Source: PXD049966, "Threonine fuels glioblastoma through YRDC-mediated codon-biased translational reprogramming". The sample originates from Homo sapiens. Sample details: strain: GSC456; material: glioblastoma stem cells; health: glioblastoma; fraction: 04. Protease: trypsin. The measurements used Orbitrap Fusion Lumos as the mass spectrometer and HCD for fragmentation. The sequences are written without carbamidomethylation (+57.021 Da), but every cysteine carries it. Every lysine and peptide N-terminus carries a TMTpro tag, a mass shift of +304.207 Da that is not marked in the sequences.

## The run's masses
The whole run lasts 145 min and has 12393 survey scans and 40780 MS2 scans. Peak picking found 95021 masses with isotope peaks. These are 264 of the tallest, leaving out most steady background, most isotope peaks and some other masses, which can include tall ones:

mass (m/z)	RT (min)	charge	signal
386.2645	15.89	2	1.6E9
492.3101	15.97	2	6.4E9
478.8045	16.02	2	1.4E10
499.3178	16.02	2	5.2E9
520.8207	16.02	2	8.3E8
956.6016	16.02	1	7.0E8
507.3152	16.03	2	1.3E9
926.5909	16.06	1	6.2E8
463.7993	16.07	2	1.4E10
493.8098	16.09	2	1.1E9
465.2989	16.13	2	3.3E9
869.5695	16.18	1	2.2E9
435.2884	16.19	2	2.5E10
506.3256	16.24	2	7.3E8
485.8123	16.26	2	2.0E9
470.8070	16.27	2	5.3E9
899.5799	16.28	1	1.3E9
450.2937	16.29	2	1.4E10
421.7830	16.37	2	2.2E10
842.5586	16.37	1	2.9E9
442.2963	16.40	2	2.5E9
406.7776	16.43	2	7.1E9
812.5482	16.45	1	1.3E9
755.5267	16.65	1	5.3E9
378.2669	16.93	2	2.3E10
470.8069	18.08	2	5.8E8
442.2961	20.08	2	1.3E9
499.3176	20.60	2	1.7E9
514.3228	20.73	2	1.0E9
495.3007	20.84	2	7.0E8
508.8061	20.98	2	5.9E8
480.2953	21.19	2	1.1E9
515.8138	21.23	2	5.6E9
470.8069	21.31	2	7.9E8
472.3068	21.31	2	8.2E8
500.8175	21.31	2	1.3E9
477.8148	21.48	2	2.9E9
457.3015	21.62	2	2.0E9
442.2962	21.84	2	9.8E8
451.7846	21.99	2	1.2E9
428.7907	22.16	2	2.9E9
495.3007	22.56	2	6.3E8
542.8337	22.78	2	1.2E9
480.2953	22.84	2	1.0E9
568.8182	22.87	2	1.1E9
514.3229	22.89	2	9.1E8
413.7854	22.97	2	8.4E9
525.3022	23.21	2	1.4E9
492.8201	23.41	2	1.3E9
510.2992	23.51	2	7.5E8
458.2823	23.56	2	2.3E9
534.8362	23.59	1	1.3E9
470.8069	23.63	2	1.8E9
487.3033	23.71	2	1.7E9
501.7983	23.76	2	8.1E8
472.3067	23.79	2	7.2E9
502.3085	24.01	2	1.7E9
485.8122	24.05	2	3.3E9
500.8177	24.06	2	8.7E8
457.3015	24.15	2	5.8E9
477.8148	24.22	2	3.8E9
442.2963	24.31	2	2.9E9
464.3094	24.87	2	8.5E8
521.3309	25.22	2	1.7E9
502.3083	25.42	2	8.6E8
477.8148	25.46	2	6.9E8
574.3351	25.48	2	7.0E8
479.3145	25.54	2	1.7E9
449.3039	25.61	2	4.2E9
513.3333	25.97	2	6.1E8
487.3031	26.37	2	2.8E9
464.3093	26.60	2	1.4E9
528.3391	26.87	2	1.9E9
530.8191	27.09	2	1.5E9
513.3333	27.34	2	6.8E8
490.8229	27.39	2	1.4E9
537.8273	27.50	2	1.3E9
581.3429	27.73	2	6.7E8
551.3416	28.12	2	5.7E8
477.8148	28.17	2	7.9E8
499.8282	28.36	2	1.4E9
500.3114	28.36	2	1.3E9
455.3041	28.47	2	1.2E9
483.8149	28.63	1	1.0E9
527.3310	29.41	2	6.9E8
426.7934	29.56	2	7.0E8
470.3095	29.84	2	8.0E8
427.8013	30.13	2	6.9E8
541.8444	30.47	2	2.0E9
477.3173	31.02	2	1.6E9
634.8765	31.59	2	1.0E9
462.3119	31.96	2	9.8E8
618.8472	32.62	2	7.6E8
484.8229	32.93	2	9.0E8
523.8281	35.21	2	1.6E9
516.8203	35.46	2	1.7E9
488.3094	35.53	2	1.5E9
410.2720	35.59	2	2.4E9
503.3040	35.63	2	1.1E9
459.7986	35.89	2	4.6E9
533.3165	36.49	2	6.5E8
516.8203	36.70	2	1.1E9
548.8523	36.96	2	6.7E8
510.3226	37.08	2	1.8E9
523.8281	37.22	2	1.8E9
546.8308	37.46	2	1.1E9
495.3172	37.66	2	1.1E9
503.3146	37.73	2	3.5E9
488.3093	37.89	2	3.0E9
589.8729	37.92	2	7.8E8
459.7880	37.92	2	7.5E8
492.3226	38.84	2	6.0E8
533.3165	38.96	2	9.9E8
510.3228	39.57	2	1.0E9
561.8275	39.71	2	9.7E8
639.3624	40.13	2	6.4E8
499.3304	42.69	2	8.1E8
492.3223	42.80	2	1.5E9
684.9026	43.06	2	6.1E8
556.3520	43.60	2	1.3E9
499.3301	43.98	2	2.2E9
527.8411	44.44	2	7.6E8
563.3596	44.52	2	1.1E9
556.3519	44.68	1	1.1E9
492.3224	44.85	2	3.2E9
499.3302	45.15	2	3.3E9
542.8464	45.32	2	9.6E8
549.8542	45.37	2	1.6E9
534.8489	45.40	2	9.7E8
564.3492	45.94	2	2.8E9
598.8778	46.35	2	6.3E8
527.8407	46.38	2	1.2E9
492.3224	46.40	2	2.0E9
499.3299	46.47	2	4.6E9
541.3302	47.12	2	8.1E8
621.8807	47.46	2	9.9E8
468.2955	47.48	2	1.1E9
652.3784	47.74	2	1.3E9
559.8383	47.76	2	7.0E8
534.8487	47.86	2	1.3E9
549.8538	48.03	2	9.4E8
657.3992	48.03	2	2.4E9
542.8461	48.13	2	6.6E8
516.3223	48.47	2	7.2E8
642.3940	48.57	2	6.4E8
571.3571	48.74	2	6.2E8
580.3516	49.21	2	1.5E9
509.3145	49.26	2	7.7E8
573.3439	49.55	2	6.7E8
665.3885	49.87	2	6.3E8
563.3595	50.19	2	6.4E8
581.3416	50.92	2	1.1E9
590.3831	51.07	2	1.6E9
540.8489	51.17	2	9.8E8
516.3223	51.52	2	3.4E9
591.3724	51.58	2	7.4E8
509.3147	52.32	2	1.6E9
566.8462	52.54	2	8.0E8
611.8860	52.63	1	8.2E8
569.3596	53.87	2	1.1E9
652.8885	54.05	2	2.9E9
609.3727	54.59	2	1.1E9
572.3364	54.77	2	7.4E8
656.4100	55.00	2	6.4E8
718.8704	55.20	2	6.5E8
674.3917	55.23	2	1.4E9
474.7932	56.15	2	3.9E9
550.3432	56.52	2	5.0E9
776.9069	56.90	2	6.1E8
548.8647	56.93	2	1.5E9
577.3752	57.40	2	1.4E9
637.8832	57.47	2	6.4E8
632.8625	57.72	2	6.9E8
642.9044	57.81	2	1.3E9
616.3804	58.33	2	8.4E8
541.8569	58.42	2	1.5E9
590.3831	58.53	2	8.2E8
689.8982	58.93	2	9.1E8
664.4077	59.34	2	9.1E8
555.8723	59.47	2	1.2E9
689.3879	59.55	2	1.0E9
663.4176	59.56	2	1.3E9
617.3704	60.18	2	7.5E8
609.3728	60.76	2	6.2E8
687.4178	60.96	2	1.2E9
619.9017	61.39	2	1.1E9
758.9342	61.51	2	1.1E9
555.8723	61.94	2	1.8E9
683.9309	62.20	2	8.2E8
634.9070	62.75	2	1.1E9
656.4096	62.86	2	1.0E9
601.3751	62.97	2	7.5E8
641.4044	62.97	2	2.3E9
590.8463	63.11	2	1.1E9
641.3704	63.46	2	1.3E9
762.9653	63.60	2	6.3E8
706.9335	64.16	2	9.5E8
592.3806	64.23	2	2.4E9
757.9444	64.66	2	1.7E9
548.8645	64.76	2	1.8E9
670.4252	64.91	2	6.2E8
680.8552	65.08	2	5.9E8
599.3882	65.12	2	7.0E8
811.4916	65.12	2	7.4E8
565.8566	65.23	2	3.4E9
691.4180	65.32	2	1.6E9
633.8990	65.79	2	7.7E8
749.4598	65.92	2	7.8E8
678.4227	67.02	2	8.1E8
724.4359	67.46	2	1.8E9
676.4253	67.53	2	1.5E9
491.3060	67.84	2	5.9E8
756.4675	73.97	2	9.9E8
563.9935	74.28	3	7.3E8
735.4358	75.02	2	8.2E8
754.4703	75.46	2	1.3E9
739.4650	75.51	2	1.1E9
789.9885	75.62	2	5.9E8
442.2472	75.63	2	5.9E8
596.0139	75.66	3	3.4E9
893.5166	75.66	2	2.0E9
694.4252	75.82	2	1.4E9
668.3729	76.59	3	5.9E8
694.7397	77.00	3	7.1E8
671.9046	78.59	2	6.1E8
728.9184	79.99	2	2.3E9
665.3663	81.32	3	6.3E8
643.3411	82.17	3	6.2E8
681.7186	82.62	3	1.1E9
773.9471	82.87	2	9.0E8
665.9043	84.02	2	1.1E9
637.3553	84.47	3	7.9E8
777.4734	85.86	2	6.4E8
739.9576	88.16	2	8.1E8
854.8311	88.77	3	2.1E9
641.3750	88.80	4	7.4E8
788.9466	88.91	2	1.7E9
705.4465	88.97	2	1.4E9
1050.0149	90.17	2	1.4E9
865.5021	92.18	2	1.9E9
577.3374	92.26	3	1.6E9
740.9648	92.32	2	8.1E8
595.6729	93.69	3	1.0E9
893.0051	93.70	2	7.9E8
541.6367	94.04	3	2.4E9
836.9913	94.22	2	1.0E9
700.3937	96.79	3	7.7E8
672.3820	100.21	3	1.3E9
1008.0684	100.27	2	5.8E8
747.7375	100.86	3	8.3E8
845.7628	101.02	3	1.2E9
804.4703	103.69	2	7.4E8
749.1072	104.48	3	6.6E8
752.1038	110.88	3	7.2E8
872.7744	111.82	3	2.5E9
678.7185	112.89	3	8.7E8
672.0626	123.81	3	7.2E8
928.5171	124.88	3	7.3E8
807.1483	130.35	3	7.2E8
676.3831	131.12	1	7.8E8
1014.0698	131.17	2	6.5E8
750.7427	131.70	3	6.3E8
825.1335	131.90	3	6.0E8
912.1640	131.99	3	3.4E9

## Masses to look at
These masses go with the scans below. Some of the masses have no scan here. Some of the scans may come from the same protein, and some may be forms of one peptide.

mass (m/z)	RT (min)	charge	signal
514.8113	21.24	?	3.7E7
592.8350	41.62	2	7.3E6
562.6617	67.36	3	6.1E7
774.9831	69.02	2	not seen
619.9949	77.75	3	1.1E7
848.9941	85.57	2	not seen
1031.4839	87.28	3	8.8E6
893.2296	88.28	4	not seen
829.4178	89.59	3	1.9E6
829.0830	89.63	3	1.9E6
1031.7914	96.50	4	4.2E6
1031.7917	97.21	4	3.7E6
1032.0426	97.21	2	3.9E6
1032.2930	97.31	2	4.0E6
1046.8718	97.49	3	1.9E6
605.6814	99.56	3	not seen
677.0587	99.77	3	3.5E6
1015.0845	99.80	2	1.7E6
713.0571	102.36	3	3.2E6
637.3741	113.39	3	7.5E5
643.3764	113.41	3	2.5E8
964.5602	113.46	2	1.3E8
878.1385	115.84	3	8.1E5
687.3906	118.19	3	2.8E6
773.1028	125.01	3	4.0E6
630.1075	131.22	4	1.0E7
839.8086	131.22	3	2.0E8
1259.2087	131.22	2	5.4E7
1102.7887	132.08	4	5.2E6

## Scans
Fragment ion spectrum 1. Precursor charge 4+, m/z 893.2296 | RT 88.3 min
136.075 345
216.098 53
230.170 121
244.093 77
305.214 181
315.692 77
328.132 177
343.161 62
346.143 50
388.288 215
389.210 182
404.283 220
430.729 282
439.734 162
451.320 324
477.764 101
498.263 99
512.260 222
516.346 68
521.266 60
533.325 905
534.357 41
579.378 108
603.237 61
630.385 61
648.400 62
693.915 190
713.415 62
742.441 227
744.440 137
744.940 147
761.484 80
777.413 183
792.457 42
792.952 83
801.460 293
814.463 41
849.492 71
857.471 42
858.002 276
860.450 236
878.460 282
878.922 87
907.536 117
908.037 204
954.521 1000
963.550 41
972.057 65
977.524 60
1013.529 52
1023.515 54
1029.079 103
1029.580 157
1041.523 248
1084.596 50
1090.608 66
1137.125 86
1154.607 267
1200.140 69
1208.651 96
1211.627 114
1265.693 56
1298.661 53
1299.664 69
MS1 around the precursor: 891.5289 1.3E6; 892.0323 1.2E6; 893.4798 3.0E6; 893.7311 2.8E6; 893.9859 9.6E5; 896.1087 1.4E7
Best candidate: VEPM(+15.99)TYLGSSQNEVLNTKPDYQK - 0.99
Source protein: Kinetochore-associated protein DSN1 homolog (DSN1, Q9H410)
Ions assigned:
* 954.521 = y5
* 533.325 = b2
* 136.075 = Imm-Y
* 451.320 = y1
* 801.460 = y8²⁺
* 878.460 = b5
* 858.002 = y9²⁺
* 1154.607 = b7
* 1041.523 = b6
* 860.450 = b5-H2O
* 742.441 = y3
* 404.283 = b1
* 908.037 = y10²⁺ iso1
* 693.915 = y6²⁺
* 777.413 = b4
* 305.214 = tag ion
* 328.132 = int. PM(+15.99)T-H2O
* 1029.580 = y12²⁺ iso1
* 744.940 = y7²⁺ iso1
* 744.440 = y7²⁺
* 907.536 = y10²⁺
* 1211.627 = b8
* 579.378 = y2
* 1029.079 = y12²⁺
* 477.764 = y5²⁺
* 1208.651 = y16²⁺
* 792.952 = y8-NH3²⁺
* 761.484 = int. LNTK
* 244.093 = int. NE
* 849.492 = y9-NH3²⁺
* 1200.140 = y16-NH3²⁺
* 1299.664 = b9 iso1
* 516.346 = int. TK-H2O
* 1090.608 = b7-CH4SO
* 972.057 = y11²⁺
* 713.415 = b4-CH4SO
* 648.400 = int. NTK
* 343.161 = int. NEV
* 630.385 = int. NTK-H2O
* 977.524 = b6-CH4SO
* 1023.515 = b6-H2O
* 1298.661 = b9
* 216.098 = int. SQ
* 1013.529 = a6
* 346.143 = int. PM(+15.99)T
* 1084.596 = y13-NH3²⁺
* 792.457 = y8-H2O²⁺
* 857.471 = y4
* 814.463 = b5-CH4SO
* 534.357 = int. TK
* 963.550 = y11-NH3²⁺

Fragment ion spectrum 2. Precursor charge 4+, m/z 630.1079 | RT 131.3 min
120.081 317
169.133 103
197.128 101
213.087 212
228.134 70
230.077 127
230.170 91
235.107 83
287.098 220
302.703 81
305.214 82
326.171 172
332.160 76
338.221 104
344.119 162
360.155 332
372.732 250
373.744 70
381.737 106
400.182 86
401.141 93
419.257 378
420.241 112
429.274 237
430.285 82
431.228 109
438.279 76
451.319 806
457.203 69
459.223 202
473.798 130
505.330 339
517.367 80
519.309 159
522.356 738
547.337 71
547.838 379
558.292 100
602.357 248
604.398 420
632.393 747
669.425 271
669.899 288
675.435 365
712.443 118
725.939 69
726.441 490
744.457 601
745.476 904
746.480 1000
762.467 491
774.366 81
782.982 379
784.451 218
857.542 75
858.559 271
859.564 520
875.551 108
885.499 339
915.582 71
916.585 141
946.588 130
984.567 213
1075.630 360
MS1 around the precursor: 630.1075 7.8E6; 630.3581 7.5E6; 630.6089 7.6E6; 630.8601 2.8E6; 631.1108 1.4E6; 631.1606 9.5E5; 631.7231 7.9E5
Best candidate: SLVASLAEPDFVVTDFAK - 0.99
Source protein: Ubiquitin-like modifier-activating enzyme 1 (UBA1, P22314)
Ions assigned:
* 451.319 = y1
* 522.356 = y2
* 744.457 = b5-H2O
* 762.467 = b5
* 604.398 = b3
* 675.435 = b4
* 1075.630 = b8
* 885.499 = y5
* 505.330 = b2
* 360.155 = int. PDF
* 120.081 = Imm-F
* 669.425 = y3
* 784.451 = y4
* 984.567 = y6
* 459.223 = int. PDFV
* 946.588 = b7
* 875.551 = b6
* 558.292 = int. PDFVV
* 305.214 = tag ion
* 857.542 = b6-H2O

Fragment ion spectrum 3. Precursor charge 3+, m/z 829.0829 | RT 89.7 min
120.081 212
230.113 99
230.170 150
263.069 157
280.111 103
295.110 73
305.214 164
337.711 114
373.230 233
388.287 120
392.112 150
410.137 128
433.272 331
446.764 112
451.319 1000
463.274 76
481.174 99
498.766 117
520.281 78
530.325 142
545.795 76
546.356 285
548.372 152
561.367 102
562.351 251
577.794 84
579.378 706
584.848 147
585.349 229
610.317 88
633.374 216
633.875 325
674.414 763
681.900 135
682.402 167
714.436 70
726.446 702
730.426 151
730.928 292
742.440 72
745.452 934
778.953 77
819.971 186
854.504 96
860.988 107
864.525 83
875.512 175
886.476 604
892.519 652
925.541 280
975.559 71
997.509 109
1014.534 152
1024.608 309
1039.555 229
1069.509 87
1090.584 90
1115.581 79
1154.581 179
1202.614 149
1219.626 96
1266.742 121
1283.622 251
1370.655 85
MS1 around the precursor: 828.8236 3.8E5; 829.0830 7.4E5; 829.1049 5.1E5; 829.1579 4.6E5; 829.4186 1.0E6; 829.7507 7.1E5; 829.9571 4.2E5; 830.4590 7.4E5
Best candidate: QLQAFM(+15.99)DESTQCFQK - 0.99
Source protein: Kinetochore-associated protein DSN1 homolog (DSN1, Q9H410)
Ions assigned:
* 451.319 = y1
* 745.452 = b4
* 674.414 = b3
* 579.378 = y2
* 726.446 = y3
* 892.519 = b5
* 886.476 = y4
* 433.272 = b1
* 546.356 = b2
* 1283.622 = b8
* 562.351 = y2-NH3
* 1039.555 = b6
* 120.081 = Imm-F
* 1154.581 = b7
* 305.214 = tag ion
* 263.069 = int. M(+15.99)D
* 1014.534 = y5
* 392.112 = int. M(+15.99)DE
* 1202.614 = y7
* 410.137 = int. FM(+15.99)D
* 997.509 = y5-NH3
* 561.367 = y2-H2O
* 230.113 = int. TQ
* 481.174 = int. AFM(+15.99)D
* 1219.626 = b8-CH4SO
* 1090.584 = b7-CH4SO
* 1370.655 = b9
* 864.525 = a5
* 1115.581 = y6
* 295.110 = int. FM(+15.99)
* 975.559 = b6-CH4SO

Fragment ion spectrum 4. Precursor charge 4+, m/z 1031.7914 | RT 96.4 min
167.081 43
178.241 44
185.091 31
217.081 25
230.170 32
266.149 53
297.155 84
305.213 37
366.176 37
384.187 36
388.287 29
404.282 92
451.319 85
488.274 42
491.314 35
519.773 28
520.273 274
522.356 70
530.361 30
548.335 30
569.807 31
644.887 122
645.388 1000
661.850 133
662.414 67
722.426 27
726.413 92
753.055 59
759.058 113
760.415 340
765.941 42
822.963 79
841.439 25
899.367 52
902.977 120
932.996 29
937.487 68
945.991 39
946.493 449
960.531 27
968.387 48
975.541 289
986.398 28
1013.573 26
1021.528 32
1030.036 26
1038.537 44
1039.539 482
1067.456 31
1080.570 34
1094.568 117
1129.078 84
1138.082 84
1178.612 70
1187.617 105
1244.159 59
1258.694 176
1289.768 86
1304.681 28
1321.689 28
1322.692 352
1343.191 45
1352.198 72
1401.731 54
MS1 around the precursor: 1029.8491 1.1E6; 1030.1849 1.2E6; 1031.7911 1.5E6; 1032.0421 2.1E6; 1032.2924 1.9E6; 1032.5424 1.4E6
Best candidate: VSGPDPKPGSNCSPAQSVLSEVPSVPTN(+0.98)GM(+15.99)AK - 0.99
Source protein: Ubiquitin-like modifier-activating enzyme 1 (UBA1, P22314)
Ions assigned:
* 645.388 = b4
* 1039.539 = y7
* 946.493 = b13²⁺
* 1322.692 = y10
* 760.415 = b5
* 975.541 = y7-CH4SO
* 520.273 = y7²⁺
* 1258.694 = y10-CH4SO
* 661.850 = y10²⁺
* 902.977 = b12²⁺
* 1094.568 = b16²⁺
* 1187.617 = b18²⁺
* 404.282 = b1
* 726.413 = y4
* 1289.768 = b7
* 451.319 = y1
* 297.155 = int. PAQ
* 1138.082 = b17²⁺
* 1129.078 = b17-H2O²⁺
* 822.963 = b11²⁺
* 1352.198 = b21²⁺
* 522.356 = y2
* 1178.612 = b18-H2O²⁺
* 937.487 = b13-H2O²⁺
* 662.414 = y4-CH4SO
* 1244.159 = b19²⁺
* 1401.731 = b22²⁺
* 1343.191 = b21-H2O²⁺
* 167.081 = int. SP-H2O
* 765.941 = b10²⁺
* 488.274 = y7-CH4SO²⁺
* 305.213 = tag ion
* 384.187 = int. SPAQ
* 491.314 = b2
* 1021.528 = y7-H2O
* 569.807 = y8²⁺
* 185.091 = int. SP
* 530.361 = int. PK
* 548.335 = b3
* 1304.681 = y10-H2O
* 722.426 = b9²⁺
* 841.439 = y5
* 217.081 = int. SE

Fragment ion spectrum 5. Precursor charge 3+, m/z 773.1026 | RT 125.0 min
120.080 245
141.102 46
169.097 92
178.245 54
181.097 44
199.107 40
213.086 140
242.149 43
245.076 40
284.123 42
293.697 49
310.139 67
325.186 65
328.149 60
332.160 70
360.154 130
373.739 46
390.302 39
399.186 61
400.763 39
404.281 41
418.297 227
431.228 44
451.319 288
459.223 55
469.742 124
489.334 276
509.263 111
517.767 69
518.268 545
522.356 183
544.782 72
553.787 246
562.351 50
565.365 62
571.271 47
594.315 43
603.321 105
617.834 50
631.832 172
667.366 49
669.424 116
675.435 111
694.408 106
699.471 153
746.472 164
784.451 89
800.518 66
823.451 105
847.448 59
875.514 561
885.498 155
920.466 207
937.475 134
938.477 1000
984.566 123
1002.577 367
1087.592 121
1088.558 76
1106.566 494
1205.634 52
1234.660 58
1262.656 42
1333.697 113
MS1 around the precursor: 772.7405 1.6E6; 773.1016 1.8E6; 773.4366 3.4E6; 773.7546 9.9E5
Relative to scan 2, the neutral mass is about 200.12 Da lighter. Shared peaks include scan 2's y1, y2, y3, y4, y5 and y6. Shifted by that mass: scan 2's b3 to 404.281 (b1 here), b5 to 562.351 (b3 here), b6 to 675.435 (b4 here), b7 to 746.472 (b5 here), b8 to 875.514 (b6 here).
Best candidate: VASLAEPDFVVTDFAK - 0.99
Source protein: Ubiquitin-like modifier-activating enzyme 1 (UBA1, P22314)
Ions assigned:
* 875.514 = b6
* 451.319 = y1
* 120.080 = Imm-F
* 522.356 = y2
* 746.472 = b5
* 885.498 = y5
* 360.154 = int. PDF
* 984.566 = y6
* 1087.592 = b8
* 669.424 = y3
* 675.435 = b4
* 784.451 = y4
* 1234.660 = b9
* 459.223 = int. PDFV
* 562.351 = b3
* 404.281 = b1

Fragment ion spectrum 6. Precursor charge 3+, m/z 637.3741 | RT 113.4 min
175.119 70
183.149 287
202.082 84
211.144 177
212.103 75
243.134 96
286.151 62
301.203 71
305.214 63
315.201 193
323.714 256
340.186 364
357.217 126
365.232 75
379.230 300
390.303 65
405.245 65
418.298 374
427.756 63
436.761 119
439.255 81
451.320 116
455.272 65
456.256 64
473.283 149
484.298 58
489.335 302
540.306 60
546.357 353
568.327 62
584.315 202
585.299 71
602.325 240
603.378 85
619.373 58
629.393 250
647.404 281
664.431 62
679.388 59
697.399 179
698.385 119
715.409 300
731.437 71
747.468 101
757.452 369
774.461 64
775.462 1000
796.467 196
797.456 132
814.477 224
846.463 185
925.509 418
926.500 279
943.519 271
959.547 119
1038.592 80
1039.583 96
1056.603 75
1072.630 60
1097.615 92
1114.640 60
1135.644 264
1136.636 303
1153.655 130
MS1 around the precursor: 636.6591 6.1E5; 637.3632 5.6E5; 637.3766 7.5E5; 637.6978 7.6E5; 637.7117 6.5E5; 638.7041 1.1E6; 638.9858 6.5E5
Best candidate: unassigned

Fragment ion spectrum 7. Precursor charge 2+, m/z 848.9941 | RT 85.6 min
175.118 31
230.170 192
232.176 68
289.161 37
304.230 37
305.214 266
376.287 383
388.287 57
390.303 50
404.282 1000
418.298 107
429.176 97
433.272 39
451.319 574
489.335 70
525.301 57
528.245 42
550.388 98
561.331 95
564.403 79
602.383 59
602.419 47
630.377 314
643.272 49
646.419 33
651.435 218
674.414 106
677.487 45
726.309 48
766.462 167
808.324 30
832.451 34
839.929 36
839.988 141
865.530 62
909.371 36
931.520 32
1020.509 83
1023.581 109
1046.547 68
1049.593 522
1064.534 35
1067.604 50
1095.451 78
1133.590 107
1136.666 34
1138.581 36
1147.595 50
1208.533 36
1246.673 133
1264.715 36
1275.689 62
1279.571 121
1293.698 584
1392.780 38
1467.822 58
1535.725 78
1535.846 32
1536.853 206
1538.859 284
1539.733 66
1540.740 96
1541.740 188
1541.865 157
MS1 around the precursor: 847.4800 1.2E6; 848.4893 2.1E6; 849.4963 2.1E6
Best candidate: GAGAIGCELLK - 0.90
Source protein: Ubiquitin-like modifier-activating enzyme 1 (UBA1, P22314) (or a close relative)
Ions assigned:
* 451.319 = y1
* 305.214 = tag ion
* 839.988 = parent-H2O²⁺
* 1246.673 = b10
* 1023.581 = y6
* 1133.590 = b9
* 674.414 = b5
* 561.331 = b4
* 1020.509 = b8
* 564.403 = y2
* 677.487 = y3
* 433.272 = b2
* 1264.715 = y9
* 1136.666 = y7
* 646.419 = a5

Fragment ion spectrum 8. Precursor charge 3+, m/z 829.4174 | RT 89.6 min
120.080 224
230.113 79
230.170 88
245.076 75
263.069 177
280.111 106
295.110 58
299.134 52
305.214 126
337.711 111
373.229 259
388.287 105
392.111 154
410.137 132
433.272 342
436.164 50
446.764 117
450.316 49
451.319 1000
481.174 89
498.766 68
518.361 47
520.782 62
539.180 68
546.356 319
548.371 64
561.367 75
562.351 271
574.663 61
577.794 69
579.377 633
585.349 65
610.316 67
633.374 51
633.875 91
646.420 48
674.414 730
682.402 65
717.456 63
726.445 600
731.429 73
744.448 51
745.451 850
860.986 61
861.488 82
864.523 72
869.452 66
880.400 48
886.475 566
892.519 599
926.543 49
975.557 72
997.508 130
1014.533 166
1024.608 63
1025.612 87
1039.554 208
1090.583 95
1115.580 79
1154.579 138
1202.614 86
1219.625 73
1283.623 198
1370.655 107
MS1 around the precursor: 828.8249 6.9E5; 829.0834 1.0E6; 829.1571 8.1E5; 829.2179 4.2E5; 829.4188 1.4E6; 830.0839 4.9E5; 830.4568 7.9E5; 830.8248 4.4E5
Best candidate: QLQAFM(+15.99)DESTQCFQK picked at isotope +1 - 0.99
Source protein: Kinetochore-associated protein DSN1 homolog (DSN1, Q9H410)
Ions assigned:
* 451.319 = y1
* 745.451 = b4
* 674.414 = b3
* 579.377 = y2
* 726.445 = y3
* 892.519 = b5
* 886.475 = y4
* 433.272 = b1
* 546.356 = b2
* 562.351 = y2-NH3
* 120.080 = Imm-F
* 1039.554 = b6
* 1283.623 = b8
* 263.069 = int. M(+15.99)D
* 1014.533 = y5
* 392.111 = int. M(+15.99)DE
* 1154.579 = b7
* 410.137 = int. FM(+15.99)D
* 997.508 = y5-NH3
* 305.214 = tag ion
* 1370.655 = b9
* 1090.583 = b7-CH4SO
* 481.174 = int. AFM(+15.99)D
* 1202.614 = y7
* 230.113 = int. TQ
* 1115.580 = y6
* 561.367 = y2-H2O
* 245.076 = int. DE
* 1219.625 = b8-CH4SO
* 975.557 = b6-CH4SO
* 864.523 = a5
* 539.180 = int. FM(+15.99)DE
* 869.452 = y4-NH3
* 717.456 = a4
* 295.110 = int. FM(+15.99)
* 436.164 = int. QCF
* 646.420 = a3
* 518.361 = a2

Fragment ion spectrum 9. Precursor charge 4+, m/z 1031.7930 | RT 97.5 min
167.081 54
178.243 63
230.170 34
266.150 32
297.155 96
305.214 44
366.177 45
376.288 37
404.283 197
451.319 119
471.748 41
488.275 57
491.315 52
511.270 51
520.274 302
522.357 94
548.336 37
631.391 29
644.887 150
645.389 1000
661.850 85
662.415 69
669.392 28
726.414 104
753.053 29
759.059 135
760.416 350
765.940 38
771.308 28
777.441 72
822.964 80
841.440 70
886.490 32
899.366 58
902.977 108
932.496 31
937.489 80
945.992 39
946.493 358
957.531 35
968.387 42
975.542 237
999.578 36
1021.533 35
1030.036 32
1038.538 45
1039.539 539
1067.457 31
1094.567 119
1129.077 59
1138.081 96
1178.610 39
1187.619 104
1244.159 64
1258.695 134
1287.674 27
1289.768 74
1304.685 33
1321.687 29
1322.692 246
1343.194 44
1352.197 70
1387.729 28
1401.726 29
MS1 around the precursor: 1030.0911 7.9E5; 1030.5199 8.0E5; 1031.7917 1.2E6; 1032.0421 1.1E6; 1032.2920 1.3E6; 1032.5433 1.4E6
Same precursor as scan 4. Recurring here: scan 4's y1, y2, y4, y5, y7, y7²⁺, y10 and y10²⁺.
Best candidate: VSGPDPKPGSNCSPAQSVLSEVPSVPTN(+0.98)GM(+15.99)AK - 0.99
Source protein: Ubiquitin-like modifier-activating enzyme 1 (UBA1, P22314)
Ions assigned:
* 645.389 = b4
* 1039.539 = y7
* 946.493 = b13²⁺
* 760.416 = b5
* 520.274 = y7²⁺
* 1322.692 = y10
* 975.542 = y7-CH4SO
* 404.283 = b1
* 1258.695 = y10-CH4SO
* 1094.567 = b16²⁺
* 451.319 = y1
* 902.977 = b12²⁺
* 1187.619 = b18²⁺
* 726.414 = y4
* 1138.081 = b17²⁺
* 297.155 = int. PAQ
* 522.357 = y2
* 661.850 = y10²⁺
* 937.489 = b13-H2O²⁺
* 822.964 = b11²⁺
* 1289.768 = b7
* 777.441 = y5-CH4SO
* 1352.197 = b21²⁺
* 841.440 = y5
* 662.415 = y4-CH4SO
* 1244.159 = b19²⁺
* 1129.077 = b17-H2O²⁺
* 488.275 = y7-CH4SO²⁺
* 491.315 = b2
* 511.270 = y7-H2O²⁺
* 305.214 = tag ion
* 1343.194 = b21-H2O²⁺
* 471.748 = y6²⁺
* 1178.610 = b18-H2O²⁺
* 765.940 = b10²⁺
* 376.288 = a1
* 548.336 = b3
* 1021.533 = y7-H2O
* 1304.685 = y10-H2O
* 1401.726 = b22²⁺
* 669.392 = y3
* 1287.674 = b20²⁺

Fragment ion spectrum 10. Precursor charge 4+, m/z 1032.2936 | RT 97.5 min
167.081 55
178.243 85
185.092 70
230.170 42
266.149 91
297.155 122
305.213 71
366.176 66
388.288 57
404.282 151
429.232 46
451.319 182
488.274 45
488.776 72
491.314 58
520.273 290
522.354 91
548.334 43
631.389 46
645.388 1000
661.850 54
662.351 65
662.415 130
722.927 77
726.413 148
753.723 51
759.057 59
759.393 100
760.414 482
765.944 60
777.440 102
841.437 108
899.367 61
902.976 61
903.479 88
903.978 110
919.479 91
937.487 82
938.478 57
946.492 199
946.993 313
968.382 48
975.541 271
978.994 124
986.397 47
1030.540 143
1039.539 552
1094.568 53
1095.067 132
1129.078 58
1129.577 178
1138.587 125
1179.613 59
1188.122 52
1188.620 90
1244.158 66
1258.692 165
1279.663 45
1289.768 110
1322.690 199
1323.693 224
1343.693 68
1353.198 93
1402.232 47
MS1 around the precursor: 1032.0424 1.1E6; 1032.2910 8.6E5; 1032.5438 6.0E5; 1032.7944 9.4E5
Best candidate: VSGPDPKPGSNCSPAQSVLSEVPSVPTN(+0.98)GM(+15.99)AK picked at isotope +2 - 0.90
Source protein: Ubiquitin-like modifier-activating enzyme 1 (UBA1, P22314)
Ions assigned:
* 645.388 = b4
* 1039.539 = y7
* 760.414 = b5
* 946.993 = b13²⁺ iso1
* 520.273 = y7²⁺
* 975.541 = y7-CH4SO
* 1323.693 = y10 iso1
* 946.492 = b13²⁺
* 1322.690 = y10
* 451.319 = y1
* 1129.577 = b17-NH3²⁺
* 1258.692 = y10-CH4SO
* 404.282 = b1
* 726.413 = y4
* 1030.540 = b15²⁺
* 1095.067 = b16²⁺ iso1
* 662.415 = y4-CH4SO
* 297.155 = int. PAQ
* 903.978 = b12²⁺ iso2
* 1289.768 = b7
* 841.437 = y5
* 777.440 = y5-CH4SO
* 522.354 = y2
* 903.479 = b12²⁺ iso1
* 937.487 = b13-H2O²⁺
* 488.776 = y7-CH4SO²⁺ iso1
* 305.213 = tag ion
* 185.092 = int. SP
* 1343.693 = b21-NH3²⁺
* 1244.158 = b19²⁺
* 662.351 = y10²⁺ iso1
* 902.976 = b12²⁺
* 765.944 = b10²⁺
* 1129.078 = b17-H2O²⁺
* 491.314 = b2
* 167.081 = int. SP-H2O
* 661.850 = y10²⁺
* 1094.568 = b16²⁺
* 429.232 = int. VLSE
* 488.274 = y7-CH4SO²⁺
* 548.334 = b3

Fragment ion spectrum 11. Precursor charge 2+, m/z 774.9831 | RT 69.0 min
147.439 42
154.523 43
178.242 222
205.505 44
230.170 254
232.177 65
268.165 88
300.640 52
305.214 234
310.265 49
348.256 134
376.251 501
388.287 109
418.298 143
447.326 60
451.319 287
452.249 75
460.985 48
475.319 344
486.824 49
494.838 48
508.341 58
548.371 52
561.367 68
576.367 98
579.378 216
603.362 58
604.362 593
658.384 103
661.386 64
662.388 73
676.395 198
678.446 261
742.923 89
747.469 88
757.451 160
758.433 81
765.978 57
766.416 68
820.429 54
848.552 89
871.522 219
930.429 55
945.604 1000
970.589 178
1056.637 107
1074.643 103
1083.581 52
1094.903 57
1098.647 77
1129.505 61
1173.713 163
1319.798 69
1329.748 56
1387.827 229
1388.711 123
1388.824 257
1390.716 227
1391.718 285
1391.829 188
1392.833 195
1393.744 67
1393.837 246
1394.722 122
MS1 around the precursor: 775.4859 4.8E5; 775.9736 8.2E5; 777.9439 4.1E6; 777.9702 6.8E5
Best candidate: AVEPGLVQK - 0.99
Source protein: Chondroitin sulfate glucuronyltransferase (CHPF2, Q9P2E5)
Ions assigned:
* 945.604 = y6
* 604.362 = b3
* 376.251 = b1
* 475.319 = b2
* 451.319 = y1
* 678.446 = y3
* 305.214 = tag ion
* 871.522 = b6
* 579.378 = y2
* 970.589 = b7
* 1173.713 = y8
* 348.256 = a1
* 1056.637 = y7-H2O
* 1074.643 = y7
* 576.367 = a3
* 848.552 = y5
* 268.165 = int. PGL
* 758.433 = b5
* 1098.647 = b8
* 561.367 = y2-H2O
* 447.326 = a2
* 765.978 = parent-H2O²⁺

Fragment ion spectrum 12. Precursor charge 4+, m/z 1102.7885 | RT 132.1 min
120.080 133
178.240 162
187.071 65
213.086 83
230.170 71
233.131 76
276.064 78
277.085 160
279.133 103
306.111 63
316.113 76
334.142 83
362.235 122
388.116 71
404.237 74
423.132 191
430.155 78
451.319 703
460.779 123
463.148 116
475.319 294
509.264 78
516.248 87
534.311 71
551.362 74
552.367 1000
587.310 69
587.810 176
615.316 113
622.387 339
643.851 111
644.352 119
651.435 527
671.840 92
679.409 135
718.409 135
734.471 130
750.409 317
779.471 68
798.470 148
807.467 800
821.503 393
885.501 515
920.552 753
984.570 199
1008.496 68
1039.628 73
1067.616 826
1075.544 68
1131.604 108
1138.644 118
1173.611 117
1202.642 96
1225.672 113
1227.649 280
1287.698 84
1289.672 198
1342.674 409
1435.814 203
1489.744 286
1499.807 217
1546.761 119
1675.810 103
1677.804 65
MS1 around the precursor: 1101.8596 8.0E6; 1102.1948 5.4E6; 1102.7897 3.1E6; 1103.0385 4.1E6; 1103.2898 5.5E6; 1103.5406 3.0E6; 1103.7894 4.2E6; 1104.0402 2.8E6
Best candidate: GLFGQLFCDFGEEM(+15.99)ILTDSNGEQPLSAM(+31.99)VSMVTK - 0.40 / GLFGQLFCDFGEEM(+15.99)ILTDSNGEQPLSAMVSM(+31.99)VTK - 0.40 / GLFGQLFCDFGEEMILTDSNGEQPLSAM(+31.99)VSM(+15.99)VTK - 0.10
Positional isomers that this scan does not fully resolve.
Source protein: Ubiquitin-like modifier-activating enzyme 1 (UBA1, P22314)
Ions assigned (best match):
* 552.367 = y2
* 1067.616 = b7
* 807.467 = b5
* 920.552 = b6
* 451.319 = y1
* 651.435 = y3
* 1342.674 = b9
* 622.387 = b3
* 750.409 = y11²⁺
* 475.319 = b2
* 1489.744 = b10
* 1227.649 = b8
* 1499.807 = y11
* 1289.672 = y9
* 423.132 = int. FCD
* 277.085 = int. EM(+15.99)
* 679.409 = b4
* 120.080 = Imm-F
* 362.235 = b1
* 1546.761 = b11
* 463.148 = int. GEEM(+15.99)
* 1131.604 = y7
* 1675.810 = b12
* 1202.642 = y8
* 334.142 = int. FGE
* 276.064 = int. CD
* 316.113 = int. GEE
* 1039.628 = a7
* 779.471 = a5
* 187.071 = int. GE

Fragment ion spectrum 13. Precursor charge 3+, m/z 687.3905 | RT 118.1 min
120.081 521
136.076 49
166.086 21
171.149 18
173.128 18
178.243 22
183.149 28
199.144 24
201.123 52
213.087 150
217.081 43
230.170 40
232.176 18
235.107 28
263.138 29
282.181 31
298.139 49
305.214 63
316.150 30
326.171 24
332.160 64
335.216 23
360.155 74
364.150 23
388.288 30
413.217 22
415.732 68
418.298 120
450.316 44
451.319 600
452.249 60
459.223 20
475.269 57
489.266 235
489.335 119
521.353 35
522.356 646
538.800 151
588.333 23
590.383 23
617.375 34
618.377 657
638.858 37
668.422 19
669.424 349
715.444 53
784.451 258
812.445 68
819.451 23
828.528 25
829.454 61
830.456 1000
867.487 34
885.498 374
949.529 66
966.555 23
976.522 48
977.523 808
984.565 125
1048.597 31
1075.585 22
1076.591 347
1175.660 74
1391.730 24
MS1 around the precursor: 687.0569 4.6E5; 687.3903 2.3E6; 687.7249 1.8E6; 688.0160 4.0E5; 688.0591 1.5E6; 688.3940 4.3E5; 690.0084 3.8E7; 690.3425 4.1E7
Relative to scan 5, this peptide measures about 257.14 Da lighter. Shared peaks include that scan's y1, y2, y3, y4, y5 and y6. Shifted by that mass: scan 5's b4 to 418.298 (b1 here), b5 to 489.335 (b2 here), b6 to 618.377 (b3 here), b8 to 830.456 (b5 here), b9 to 977.523 (b6 here).
Best candidate: LAEPDFVVTDFAK - 0.99
Source protein: Ubiquitin-like modifier-activating enzyme 1 (UBA1, P22314)
Ions assigned:
* 830.456 = b5
* 977.523 = b6
* 618.377 = b3
* 522.356 = y2
* 451.319 = y1
* 120.081 = Imm-F
* 885.498 = y5
* 669.424 = y3
* 1076.591 = b7
* 784.451 = y4
* 213.087 = int. PD
* 984.565 = y6
* 418.298 = b1
* 489.335 = b2
* 1175.660 = b8
* 360.155 = int. PDF
* 812.445 = b5-H2O
* 949.529 = a6
* 305.214 = tag ion
* 201.123 = int. VT
* 298.139 = int. AEP
* 217.081 = int. TD
* 867.487 = y5-H2O
* 1048.597 = a7
* 316.150 = int. VTD
* 1391.730 = b10
* 199.144 = int. VV
* 590.383 = a3
* 335.216 = y3²⁺
* 364.150 = int. TDF
* 966.555 = y6-H2O
* 459.223 = int. PDFV
* 173.128 = int. VT-CO
* 171.149 = int. VV-CO

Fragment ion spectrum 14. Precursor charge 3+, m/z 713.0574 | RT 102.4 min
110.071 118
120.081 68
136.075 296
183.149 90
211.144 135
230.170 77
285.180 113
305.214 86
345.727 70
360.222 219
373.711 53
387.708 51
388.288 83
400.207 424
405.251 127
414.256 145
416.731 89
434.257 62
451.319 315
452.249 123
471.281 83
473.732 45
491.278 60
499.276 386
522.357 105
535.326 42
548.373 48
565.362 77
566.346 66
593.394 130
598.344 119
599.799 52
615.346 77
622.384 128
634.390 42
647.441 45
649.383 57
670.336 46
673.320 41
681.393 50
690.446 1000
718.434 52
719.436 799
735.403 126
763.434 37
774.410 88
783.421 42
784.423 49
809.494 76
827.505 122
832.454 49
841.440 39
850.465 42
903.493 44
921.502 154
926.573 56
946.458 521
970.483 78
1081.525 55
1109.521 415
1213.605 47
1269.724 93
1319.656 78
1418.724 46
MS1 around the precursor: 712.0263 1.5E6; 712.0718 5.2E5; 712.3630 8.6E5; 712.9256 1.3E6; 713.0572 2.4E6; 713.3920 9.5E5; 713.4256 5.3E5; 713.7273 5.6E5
Best candidate: EGPWGDYPLVPGNK - 0.99
Source protein: Putative phospholipase B-like 2 (PLBD2, Q8NHP8)
Ions assigned:
* 719.436 = y4
* 946.458 = b6
* 1109.521 = b7
* 451.319 = y1
* 136.075 = Imm-Y
* 360.222 = y4²⁺
* 622.384 = y3
* 774.410 = b4
* 305.214 = tag ion
* 1319.656 = b9
* 565.362 = y2
* 434.257 = b1
* 491.278 = b2
* 1081.525 = a7
* 1418.724 = b10

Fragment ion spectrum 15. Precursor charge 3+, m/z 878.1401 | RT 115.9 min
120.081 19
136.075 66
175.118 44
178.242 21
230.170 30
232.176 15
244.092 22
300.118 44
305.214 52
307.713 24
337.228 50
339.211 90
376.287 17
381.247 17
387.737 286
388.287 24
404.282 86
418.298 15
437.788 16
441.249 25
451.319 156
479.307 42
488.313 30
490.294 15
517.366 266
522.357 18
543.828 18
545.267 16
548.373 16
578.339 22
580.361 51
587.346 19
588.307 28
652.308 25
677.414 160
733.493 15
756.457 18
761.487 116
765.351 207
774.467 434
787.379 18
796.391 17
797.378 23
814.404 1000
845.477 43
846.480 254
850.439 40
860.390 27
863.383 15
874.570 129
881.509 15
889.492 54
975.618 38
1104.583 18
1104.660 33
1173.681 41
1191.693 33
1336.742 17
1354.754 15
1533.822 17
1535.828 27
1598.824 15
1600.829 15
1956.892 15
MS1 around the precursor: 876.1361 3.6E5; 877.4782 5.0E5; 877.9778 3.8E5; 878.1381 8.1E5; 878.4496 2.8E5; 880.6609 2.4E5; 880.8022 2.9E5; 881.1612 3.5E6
Best candidate: VIPFLTESYSSSQDPPEK - 0.99
Source protein: Ubiquitin-like modifier-activating enzyme 1 (UBA1, P22314)
Ions assigned:
* 774.467 = y4
* 387.737 = y4²⁺
* 517.366 = b2
* 677.414 = y3
* 451.319 = y1
* 874.570 = b5
* 761.487 = b4
* 339.211 = y3²⁺
* 404.282 = b1
* 136.075 = Imm-Y
* 889.492 = y5
* 305.214 = tag ion
* 580.361 = y2
* 1173.681 = b8-H2O
* 975.618 = b6
* 1191.693 = b8
* 1104.660 = b7
* 244.092 = int. QD
* 120.081 = Imm-F
* 756.457 = y4-H2O
* 1104.583 = y7
* 376.287 = a1
* 1336.742 = b9-H2O
* 733.493 = a4
* 1354.754 = b9

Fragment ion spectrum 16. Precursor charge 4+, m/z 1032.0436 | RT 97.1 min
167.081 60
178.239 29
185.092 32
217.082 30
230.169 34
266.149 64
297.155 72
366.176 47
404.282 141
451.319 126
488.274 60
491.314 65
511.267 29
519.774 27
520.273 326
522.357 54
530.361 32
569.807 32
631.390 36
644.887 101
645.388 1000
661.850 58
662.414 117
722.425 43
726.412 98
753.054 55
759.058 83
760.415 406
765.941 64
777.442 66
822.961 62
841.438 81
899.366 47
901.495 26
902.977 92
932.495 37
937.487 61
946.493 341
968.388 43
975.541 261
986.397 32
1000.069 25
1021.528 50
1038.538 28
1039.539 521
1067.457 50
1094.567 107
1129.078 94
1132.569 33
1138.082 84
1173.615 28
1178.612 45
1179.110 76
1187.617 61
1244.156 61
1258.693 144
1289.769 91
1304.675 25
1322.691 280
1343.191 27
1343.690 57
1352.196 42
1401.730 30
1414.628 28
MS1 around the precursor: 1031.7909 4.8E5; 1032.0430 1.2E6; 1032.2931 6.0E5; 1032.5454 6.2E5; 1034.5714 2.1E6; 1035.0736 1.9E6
Best candidate: VSGPDPKPGSNCSPAQSVLSEVPSVPTN(+0.98)GM(+15.99)AK picked at isotope +1 - 0.90
Source protein: Ubiquitin-like modifier-activating enzyme 1 (UBA1, P22314)
Ions assigned:
* 645.388 = b4
* 1039.539 = y7
* 760.415 = b5
* 946.493 = b13²⁺
* 520.273 = y7²⁺
* 1322.691 = y10
* 975.541 = y7-CH4SO
* 1258.693 = y10-CH4SO
* 404.282 = b1
* 451.319 = y1
* 662.414 = y4-CH4SO
* 1094.567 = b16²⁺
* 726.412 = y4
* 1129.078 = b17-H2O²⁺
* 902.977 = b12²⁺
* 1289.769 = b7
* 1138.082 = b17²⁺
* 841.438 = y5
* 1179.110 = b18-NH3²⁺
* 297.155 = int. PAQ
* 777.442 = y5-CH4SO
* 491.314 = b2
* 765.941 = b10²⁺
* 822.961 = b11²⁺
* 1187.617 = b18²⁺
* 1244.156 = b19²⁺
* 937.487 = b13-H2O²⁺
* 167.081 = int. SP-H2O
* 488.274 = y7-CH4SO²⁺
* 661.850 = y10²⁺
* 1343.690 = b21-NH3²⁺
* 522.357 = y2
* 1021.528 = y7-H2O
* 1178.612 = b18-H2O²⁺
* 722.425 = b9²⁺
* 1352.196 = b21²⁺
* 569.807 = y8²⁺
* 530.361 = int. PK
* 185.092 = int. SP
* 217.082 = int. SE
* 1401.730 = b22²⁺
* 511.267 = y7-H2O²⁺
* 1343.191 = b21-H2O²⁺
* 1304.675 = y10-H2O

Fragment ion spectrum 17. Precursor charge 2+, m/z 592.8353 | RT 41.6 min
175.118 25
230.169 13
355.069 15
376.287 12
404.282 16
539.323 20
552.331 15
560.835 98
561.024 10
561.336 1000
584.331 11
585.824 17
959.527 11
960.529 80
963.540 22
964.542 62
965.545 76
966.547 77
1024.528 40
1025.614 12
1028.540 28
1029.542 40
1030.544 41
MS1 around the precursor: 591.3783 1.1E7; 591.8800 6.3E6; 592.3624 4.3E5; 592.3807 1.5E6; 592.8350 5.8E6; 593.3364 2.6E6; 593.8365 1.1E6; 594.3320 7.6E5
Best candidate: VTSM(+15.99)SLAR - 0.90
Source protein: Putative phospholipase B-like 2 (PLBD2, Q8NHP8)
Ions assigned:
* 560.835 = parent-CH4SO²⁺
* 175.118 = y1
* 404.282 = b1
* 376.287 = a1
* 584.331 = parent-NH3²⁺

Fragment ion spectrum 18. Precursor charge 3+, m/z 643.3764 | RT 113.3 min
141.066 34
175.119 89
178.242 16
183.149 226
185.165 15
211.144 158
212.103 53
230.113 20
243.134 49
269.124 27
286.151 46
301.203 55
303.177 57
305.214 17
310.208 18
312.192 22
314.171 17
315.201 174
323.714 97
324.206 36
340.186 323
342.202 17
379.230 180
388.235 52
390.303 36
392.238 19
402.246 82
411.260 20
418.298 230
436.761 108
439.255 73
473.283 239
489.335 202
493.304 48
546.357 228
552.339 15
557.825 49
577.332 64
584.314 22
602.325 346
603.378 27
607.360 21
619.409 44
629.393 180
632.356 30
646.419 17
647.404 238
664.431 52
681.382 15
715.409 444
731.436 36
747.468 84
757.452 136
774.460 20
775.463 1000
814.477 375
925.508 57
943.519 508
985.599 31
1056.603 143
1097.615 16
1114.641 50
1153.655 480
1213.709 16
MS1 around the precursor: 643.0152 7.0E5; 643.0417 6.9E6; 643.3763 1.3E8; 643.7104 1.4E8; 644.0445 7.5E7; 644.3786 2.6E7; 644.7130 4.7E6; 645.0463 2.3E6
Best candidate: LAGTQPLEVLEAVQR - 0.99
Source protein: Ubiquitin-like modifier-activating enzyme 1 (UBA1, P22314)
Ions assigned:
* 775.463 = b5
* 943.519 = y8
* 1153.655 = y10
* 715.409 = y6
* 814.477 = y7
* 602.325 = y5
* 340.186 = int. PLE
* 473.283 = y4
* 647.404 = b4
* 418.298 = b1
* 546.357 = b3
* 183.149 = int. PL-CO
* 489.335 = b2
* 629.393 = b4-H2O
* 211.144 = int. PL
* 1056.603 = y9
* 757.452 = b5-H2O
* 175.119 = y1
* 747.468 = a5
* 402.246 = y3
* 439.255 = int. PLEV
* 577.332 = y10²⁺
* 925.508 = y8-H2O
* 303.177 = y2
* 212.103 = int. TQ-H2O
* 1114.641 = b8
* 243.134 = int. LE
* 286.151 = y2-NH3
* 619.409 = a4
* 390.303 = a1
* 985.599 = b7
* 632.356 = y11-H2O²⁺
* 584.314 = y5-H2O
* 230.113 = int. TQ
* 342.202 = int. LEV
* 305.214 = tag ion
* 314.171 = int. LEA
* 1097.615 = b8-NH3
* 1213.709 = b9
* 681.382 = int. PLEVLE
* 552.339 = int. PLEVL

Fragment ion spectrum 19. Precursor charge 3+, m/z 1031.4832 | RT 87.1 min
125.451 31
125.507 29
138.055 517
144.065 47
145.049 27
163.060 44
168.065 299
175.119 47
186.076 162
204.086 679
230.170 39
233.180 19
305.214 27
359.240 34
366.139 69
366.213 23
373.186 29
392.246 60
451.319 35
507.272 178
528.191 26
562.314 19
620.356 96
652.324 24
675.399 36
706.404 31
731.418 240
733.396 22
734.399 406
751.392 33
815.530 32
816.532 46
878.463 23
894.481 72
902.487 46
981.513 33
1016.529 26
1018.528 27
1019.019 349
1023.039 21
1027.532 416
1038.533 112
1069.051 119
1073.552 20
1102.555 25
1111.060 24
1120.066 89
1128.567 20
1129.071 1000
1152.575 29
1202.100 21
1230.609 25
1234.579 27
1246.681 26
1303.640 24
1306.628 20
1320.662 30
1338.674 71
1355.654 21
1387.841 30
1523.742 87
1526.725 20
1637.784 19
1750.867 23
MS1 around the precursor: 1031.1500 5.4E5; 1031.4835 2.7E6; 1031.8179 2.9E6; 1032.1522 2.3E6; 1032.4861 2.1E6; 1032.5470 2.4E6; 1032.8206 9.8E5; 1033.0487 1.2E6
Best candidate: SDLNPAN(+1038.38)GSYPFQALR - 0.90
Source protein: Putative phospholipase B-like 2 (PLBD2, Q8NHP8)
Ions assigned:
* 1129.071 = Y1²⁺
* 204.086 = HexNAc oxonium
* 138.055 = HexNAc fragment oxonium
* 1027.532 = Y0²⁺
* 734.399 = b4
* 168.065 = HexNAc-2H2O oxonium
* 731.418 = y6
* 507.272 = b2
* 186.076 = HexNAc-H2O oxonium
* 1038.533 = y9
* 620.356 = b3
* 894.481 = y7
* 366.139 = HexHexNAc oxonium
* 392.246 = b1
* 144.065 = HexNAc fragment oxonium
* 175.119 = y1
* 902.487 = b6
* 359.240 = y3
* 981.513 = y8
* 706.404 = a4
* 1320.662 = y12
* 373.186 = int. PFQ
* 1152.575 = y10
* 305.214 = tag ion
* 1016.529 = b7
* 528.191 = Hex2HexNAc oxonium
* 1230.609 = Y2²⁺
* 1303.640 = y12-NH3
* 652.324 = y12-NH3²⁺
* 366.213 = y6²⁺
* 1202.100 = Y1+Fuc²⁺
* 1073.552 = b8
* 1306.628 = b10-NH3

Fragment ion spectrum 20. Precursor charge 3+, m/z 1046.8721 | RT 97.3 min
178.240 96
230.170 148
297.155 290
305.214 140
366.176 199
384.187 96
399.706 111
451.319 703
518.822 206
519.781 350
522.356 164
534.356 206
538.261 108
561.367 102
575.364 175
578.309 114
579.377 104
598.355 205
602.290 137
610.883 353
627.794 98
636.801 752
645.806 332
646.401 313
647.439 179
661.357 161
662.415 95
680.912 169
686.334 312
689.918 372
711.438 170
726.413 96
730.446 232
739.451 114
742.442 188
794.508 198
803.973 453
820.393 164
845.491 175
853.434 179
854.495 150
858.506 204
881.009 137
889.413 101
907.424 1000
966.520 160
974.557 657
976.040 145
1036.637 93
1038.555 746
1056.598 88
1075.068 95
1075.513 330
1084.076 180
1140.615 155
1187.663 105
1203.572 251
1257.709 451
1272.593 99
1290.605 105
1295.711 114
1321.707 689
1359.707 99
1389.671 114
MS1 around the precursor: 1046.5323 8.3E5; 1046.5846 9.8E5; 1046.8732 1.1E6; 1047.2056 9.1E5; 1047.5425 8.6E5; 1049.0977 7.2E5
Against scan 4, this peptide measures about 985.54 Da lighter. The peaks in common include scan 4's y1, y2 and y4.
Best candidate: PGSNCSPAQSVLSEVPSVPTNGM(+15.99)AK - 0.90
Source protein: Ubiquitin-like modifier-activating enzyme 1 (UBA1, P22314)
Ions assigned:
* 907.424 = b6
* 1038.555 = y7
* 451.319 = y1
* 1321.707 = y10
* 974.557 = y7-CH4SO
* 1257.709 = y10-CH4SO
* 519.781 = y7²⁺
* 1075.513 = b8
* 297.155 = int. PAQ
* 1203.572 = b9
* 522.356 = y2
* 820.393 = b5
* 661.357 = y10²⁺
* 305.214 = tag ion
* 1389.671 = b11
* 1290.605 = b10
* 889.413 = b6-H2O
* 1272.593 = b10-H2O
* 726.413 = y4
* 384.187 = int. SPAQ
* 662.415 = y4-CH4SO

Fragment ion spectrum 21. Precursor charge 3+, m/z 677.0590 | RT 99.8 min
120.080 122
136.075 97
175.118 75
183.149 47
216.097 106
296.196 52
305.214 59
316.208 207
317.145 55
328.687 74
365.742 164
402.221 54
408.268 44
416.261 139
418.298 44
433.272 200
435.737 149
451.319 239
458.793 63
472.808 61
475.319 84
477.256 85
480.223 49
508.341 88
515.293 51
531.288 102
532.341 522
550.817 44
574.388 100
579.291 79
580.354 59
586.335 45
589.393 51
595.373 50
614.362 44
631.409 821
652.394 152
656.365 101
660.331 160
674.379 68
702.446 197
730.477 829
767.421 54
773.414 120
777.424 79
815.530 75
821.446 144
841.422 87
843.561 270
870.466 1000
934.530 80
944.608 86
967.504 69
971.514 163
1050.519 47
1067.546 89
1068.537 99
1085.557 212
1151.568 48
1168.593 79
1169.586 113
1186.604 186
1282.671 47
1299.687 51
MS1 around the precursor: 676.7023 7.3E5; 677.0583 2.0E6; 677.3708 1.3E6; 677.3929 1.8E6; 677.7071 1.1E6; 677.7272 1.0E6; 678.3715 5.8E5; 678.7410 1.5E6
Best candidate: QVVVLTNTPLEDQLR - 0.99
Source protein: Ubiquitin-like modifier-activating enzyme 1 (UBA1, P22314)
Ions assigned:
* 870.466 = y7
* 730.477 = b4
* 631.409 = b3
* 532.341 = b2
* 843.561 = b5
* 1085.557 = y9
* 433.272 = b1
* 1186.604 = y10
* 971.514 = y8
* 660.331 = y5
* 435.737 = y7²⁺
* 416.261 = y3
* 773.414 = y6
* 1169.586 = y10-NH3
* 216.097 = int. TN
* 531.288 = y4
* 1068.537 = y9-NH3
* 1067.546 = y9-H2O
* 944.608 = b6
* 477.256 = y8-H2O²⁺
* 1168.593 = y10-H2O
* 175.118 = y1
* 305.214 = tag ion
* 317.145 = int. TNT
* 1299.687 = y11
* 1282.671 = y11-NH3

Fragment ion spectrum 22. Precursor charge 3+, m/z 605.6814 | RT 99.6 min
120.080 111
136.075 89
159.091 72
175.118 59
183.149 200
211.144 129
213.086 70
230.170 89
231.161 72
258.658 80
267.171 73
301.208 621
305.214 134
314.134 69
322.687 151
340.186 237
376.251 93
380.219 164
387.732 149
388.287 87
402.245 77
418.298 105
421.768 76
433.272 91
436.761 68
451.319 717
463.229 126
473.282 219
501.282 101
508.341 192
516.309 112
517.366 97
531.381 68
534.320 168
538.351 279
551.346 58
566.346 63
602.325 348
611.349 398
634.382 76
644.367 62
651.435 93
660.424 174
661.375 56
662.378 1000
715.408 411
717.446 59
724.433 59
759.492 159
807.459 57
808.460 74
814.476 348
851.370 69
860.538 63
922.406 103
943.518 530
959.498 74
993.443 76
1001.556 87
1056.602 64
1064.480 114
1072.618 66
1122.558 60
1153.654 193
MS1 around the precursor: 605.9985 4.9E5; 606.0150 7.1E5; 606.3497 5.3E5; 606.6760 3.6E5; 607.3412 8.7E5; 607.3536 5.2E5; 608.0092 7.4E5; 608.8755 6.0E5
Compared with scan 18, the neutral mass is about 113.08 Da lighter. Shared peaks include that scan's y3, y4, y5, y6, y7, y8, y9 and y10. Shifted by that mass: scan 18's b2 to 376.251 (b1 here), b3 to 433.272 (b2 here), b4 to 534.320 (b3 here), b5 to 662.378 (b4 here), b8 to 1001.556 (b7 here).
Best candidate: AGTQPLEVLEAVQR - 0.99
Source protein: Ubiquitin-like modifier-activating enzyme 1 (UBA1, P22314)
Ions assigned:
* 662.378 = b4
* 943.518 = y8
* 715.408 = y6
* 814.476 = y7
* 602.325 = y5
* 340.186 = int. PLE
* 473.282 = y4
* 1153.654 = y10
* 534.320 = b3
* 305.214 = tag ion
* 516.309 = b3-H2O
* 376.251 = b1
* 433.272 = b2
* 1001.556 = b7
* 402.245 = y3
* 634.382 = a4
* 1056.602 = y9
* 644.367 = b4-H2O
* 175.118 = y1

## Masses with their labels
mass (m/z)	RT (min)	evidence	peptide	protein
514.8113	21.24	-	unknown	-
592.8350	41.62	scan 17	VTSM(+15.99)SLAR	PLBD2
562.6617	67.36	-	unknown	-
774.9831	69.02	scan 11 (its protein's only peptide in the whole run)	AVEPGLVQK	CHPF2 (rests on one peptide)
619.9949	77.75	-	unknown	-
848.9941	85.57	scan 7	GAGAIGCELLK	UBA1 (or a close relative)
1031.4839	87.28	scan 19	SDLNPAN(+1038.38)GSYPFQALR	PLBD2
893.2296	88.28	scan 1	VEPM(+15.99)TYLGSSQNEVLNTKPDYQK	DSN1
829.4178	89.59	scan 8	QLQAFM(+15.99)DESTQCFQK picked at isotope +1	DSN1
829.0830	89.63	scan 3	QLQAFM(+15.99)DESTQCFQK	DSN1
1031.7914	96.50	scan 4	VSGPDPKPGSNCSPAQSVLSEVPSVPTN(+0.98)GM(+15.99)AK	UBA1
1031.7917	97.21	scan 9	VSGPDPKPGSNCSPAQSVLSEVPSVPTN(+0.98)GM(+15.99)AK	UBA1
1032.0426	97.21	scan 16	VSGPDPKPGSNCSPAQSVLSEVPSVPTN(+0.98)GM(+15.99)AK picked at isotope +1	UBA1
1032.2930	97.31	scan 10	VSGPDPKPGSNCSPAQSVLSEVPSVPTN(+0.98)GM(+15.99)AK picked at isotope +2	UBA1
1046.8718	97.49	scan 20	PGSNCSPAQSVLSEVPSVPTNGM(+15.99)AK	UBA1
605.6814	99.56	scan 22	AGTQPLEVLEAVQR	UBA1
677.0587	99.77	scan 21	QVVVLTNTPLEDQLR	UBA1
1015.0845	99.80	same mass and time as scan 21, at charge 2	QVVVLTNTPLEDQLR	UBA1
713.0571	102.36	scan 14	EGPWGDYPLVPGNK	PLBD2
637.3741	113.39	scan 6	unknown	-
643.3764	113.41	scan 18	LAGTQPLEVLEAVQR	UBA1
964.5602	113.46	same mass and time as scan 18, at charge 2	LAGTQPLEVLEAVQR	UBA1
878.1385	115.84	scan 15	VIPFLTESYSSSQDPPEK	UBA1
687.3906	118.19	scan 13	LAEPDFVVTDFAK	UBA1
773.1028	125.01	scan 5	VASLAEPDFVVTDFAK	UBA1
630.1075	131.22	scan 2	SLVASLAEPDFVVTDFAK	UBA1
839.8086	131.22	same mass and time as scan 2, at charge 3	SLVASLAEPDFVVTDFAK	UBA1
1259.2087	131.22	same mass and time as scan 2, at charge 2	SLVASLAEPDFVVTDFAK	UBA1
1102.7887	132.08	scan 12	GLFGQLFCDFGEEM(+15.99)ILTDSNGEQPLSAM(+31.99)VSMVTK (site uncertain)	UBA1

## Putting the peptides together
- Scans 1, 3 and 8: 2 peptides of Kinetochore-associated protein DSN1 homolog (DSN1, Q9H410). These scans cover residues 254-276 and 301-315 of its 356 residues.
- Scans 2, 4, 5, 7, 9, 10, 12, 13, 15, 16, 18, 20, 21 and 22: 11 peptides of Ubiquitin-like modifier-activating enzyme 1 (UBA1, P22314). These scans cover residues 12-43, 160-174, 193-226, 305-322, 475-485, 610-627 and 679-693 of its 1058 residues. 1 of the peptides could also come from a close relative.
- Scans 14, 17 and 19: 3 peptides of Putative phospholipase B-like 2 (PLBD2, Q8NHP8). These scans cover residues 283-296, 509-524 and 535-542 of its 589 residues.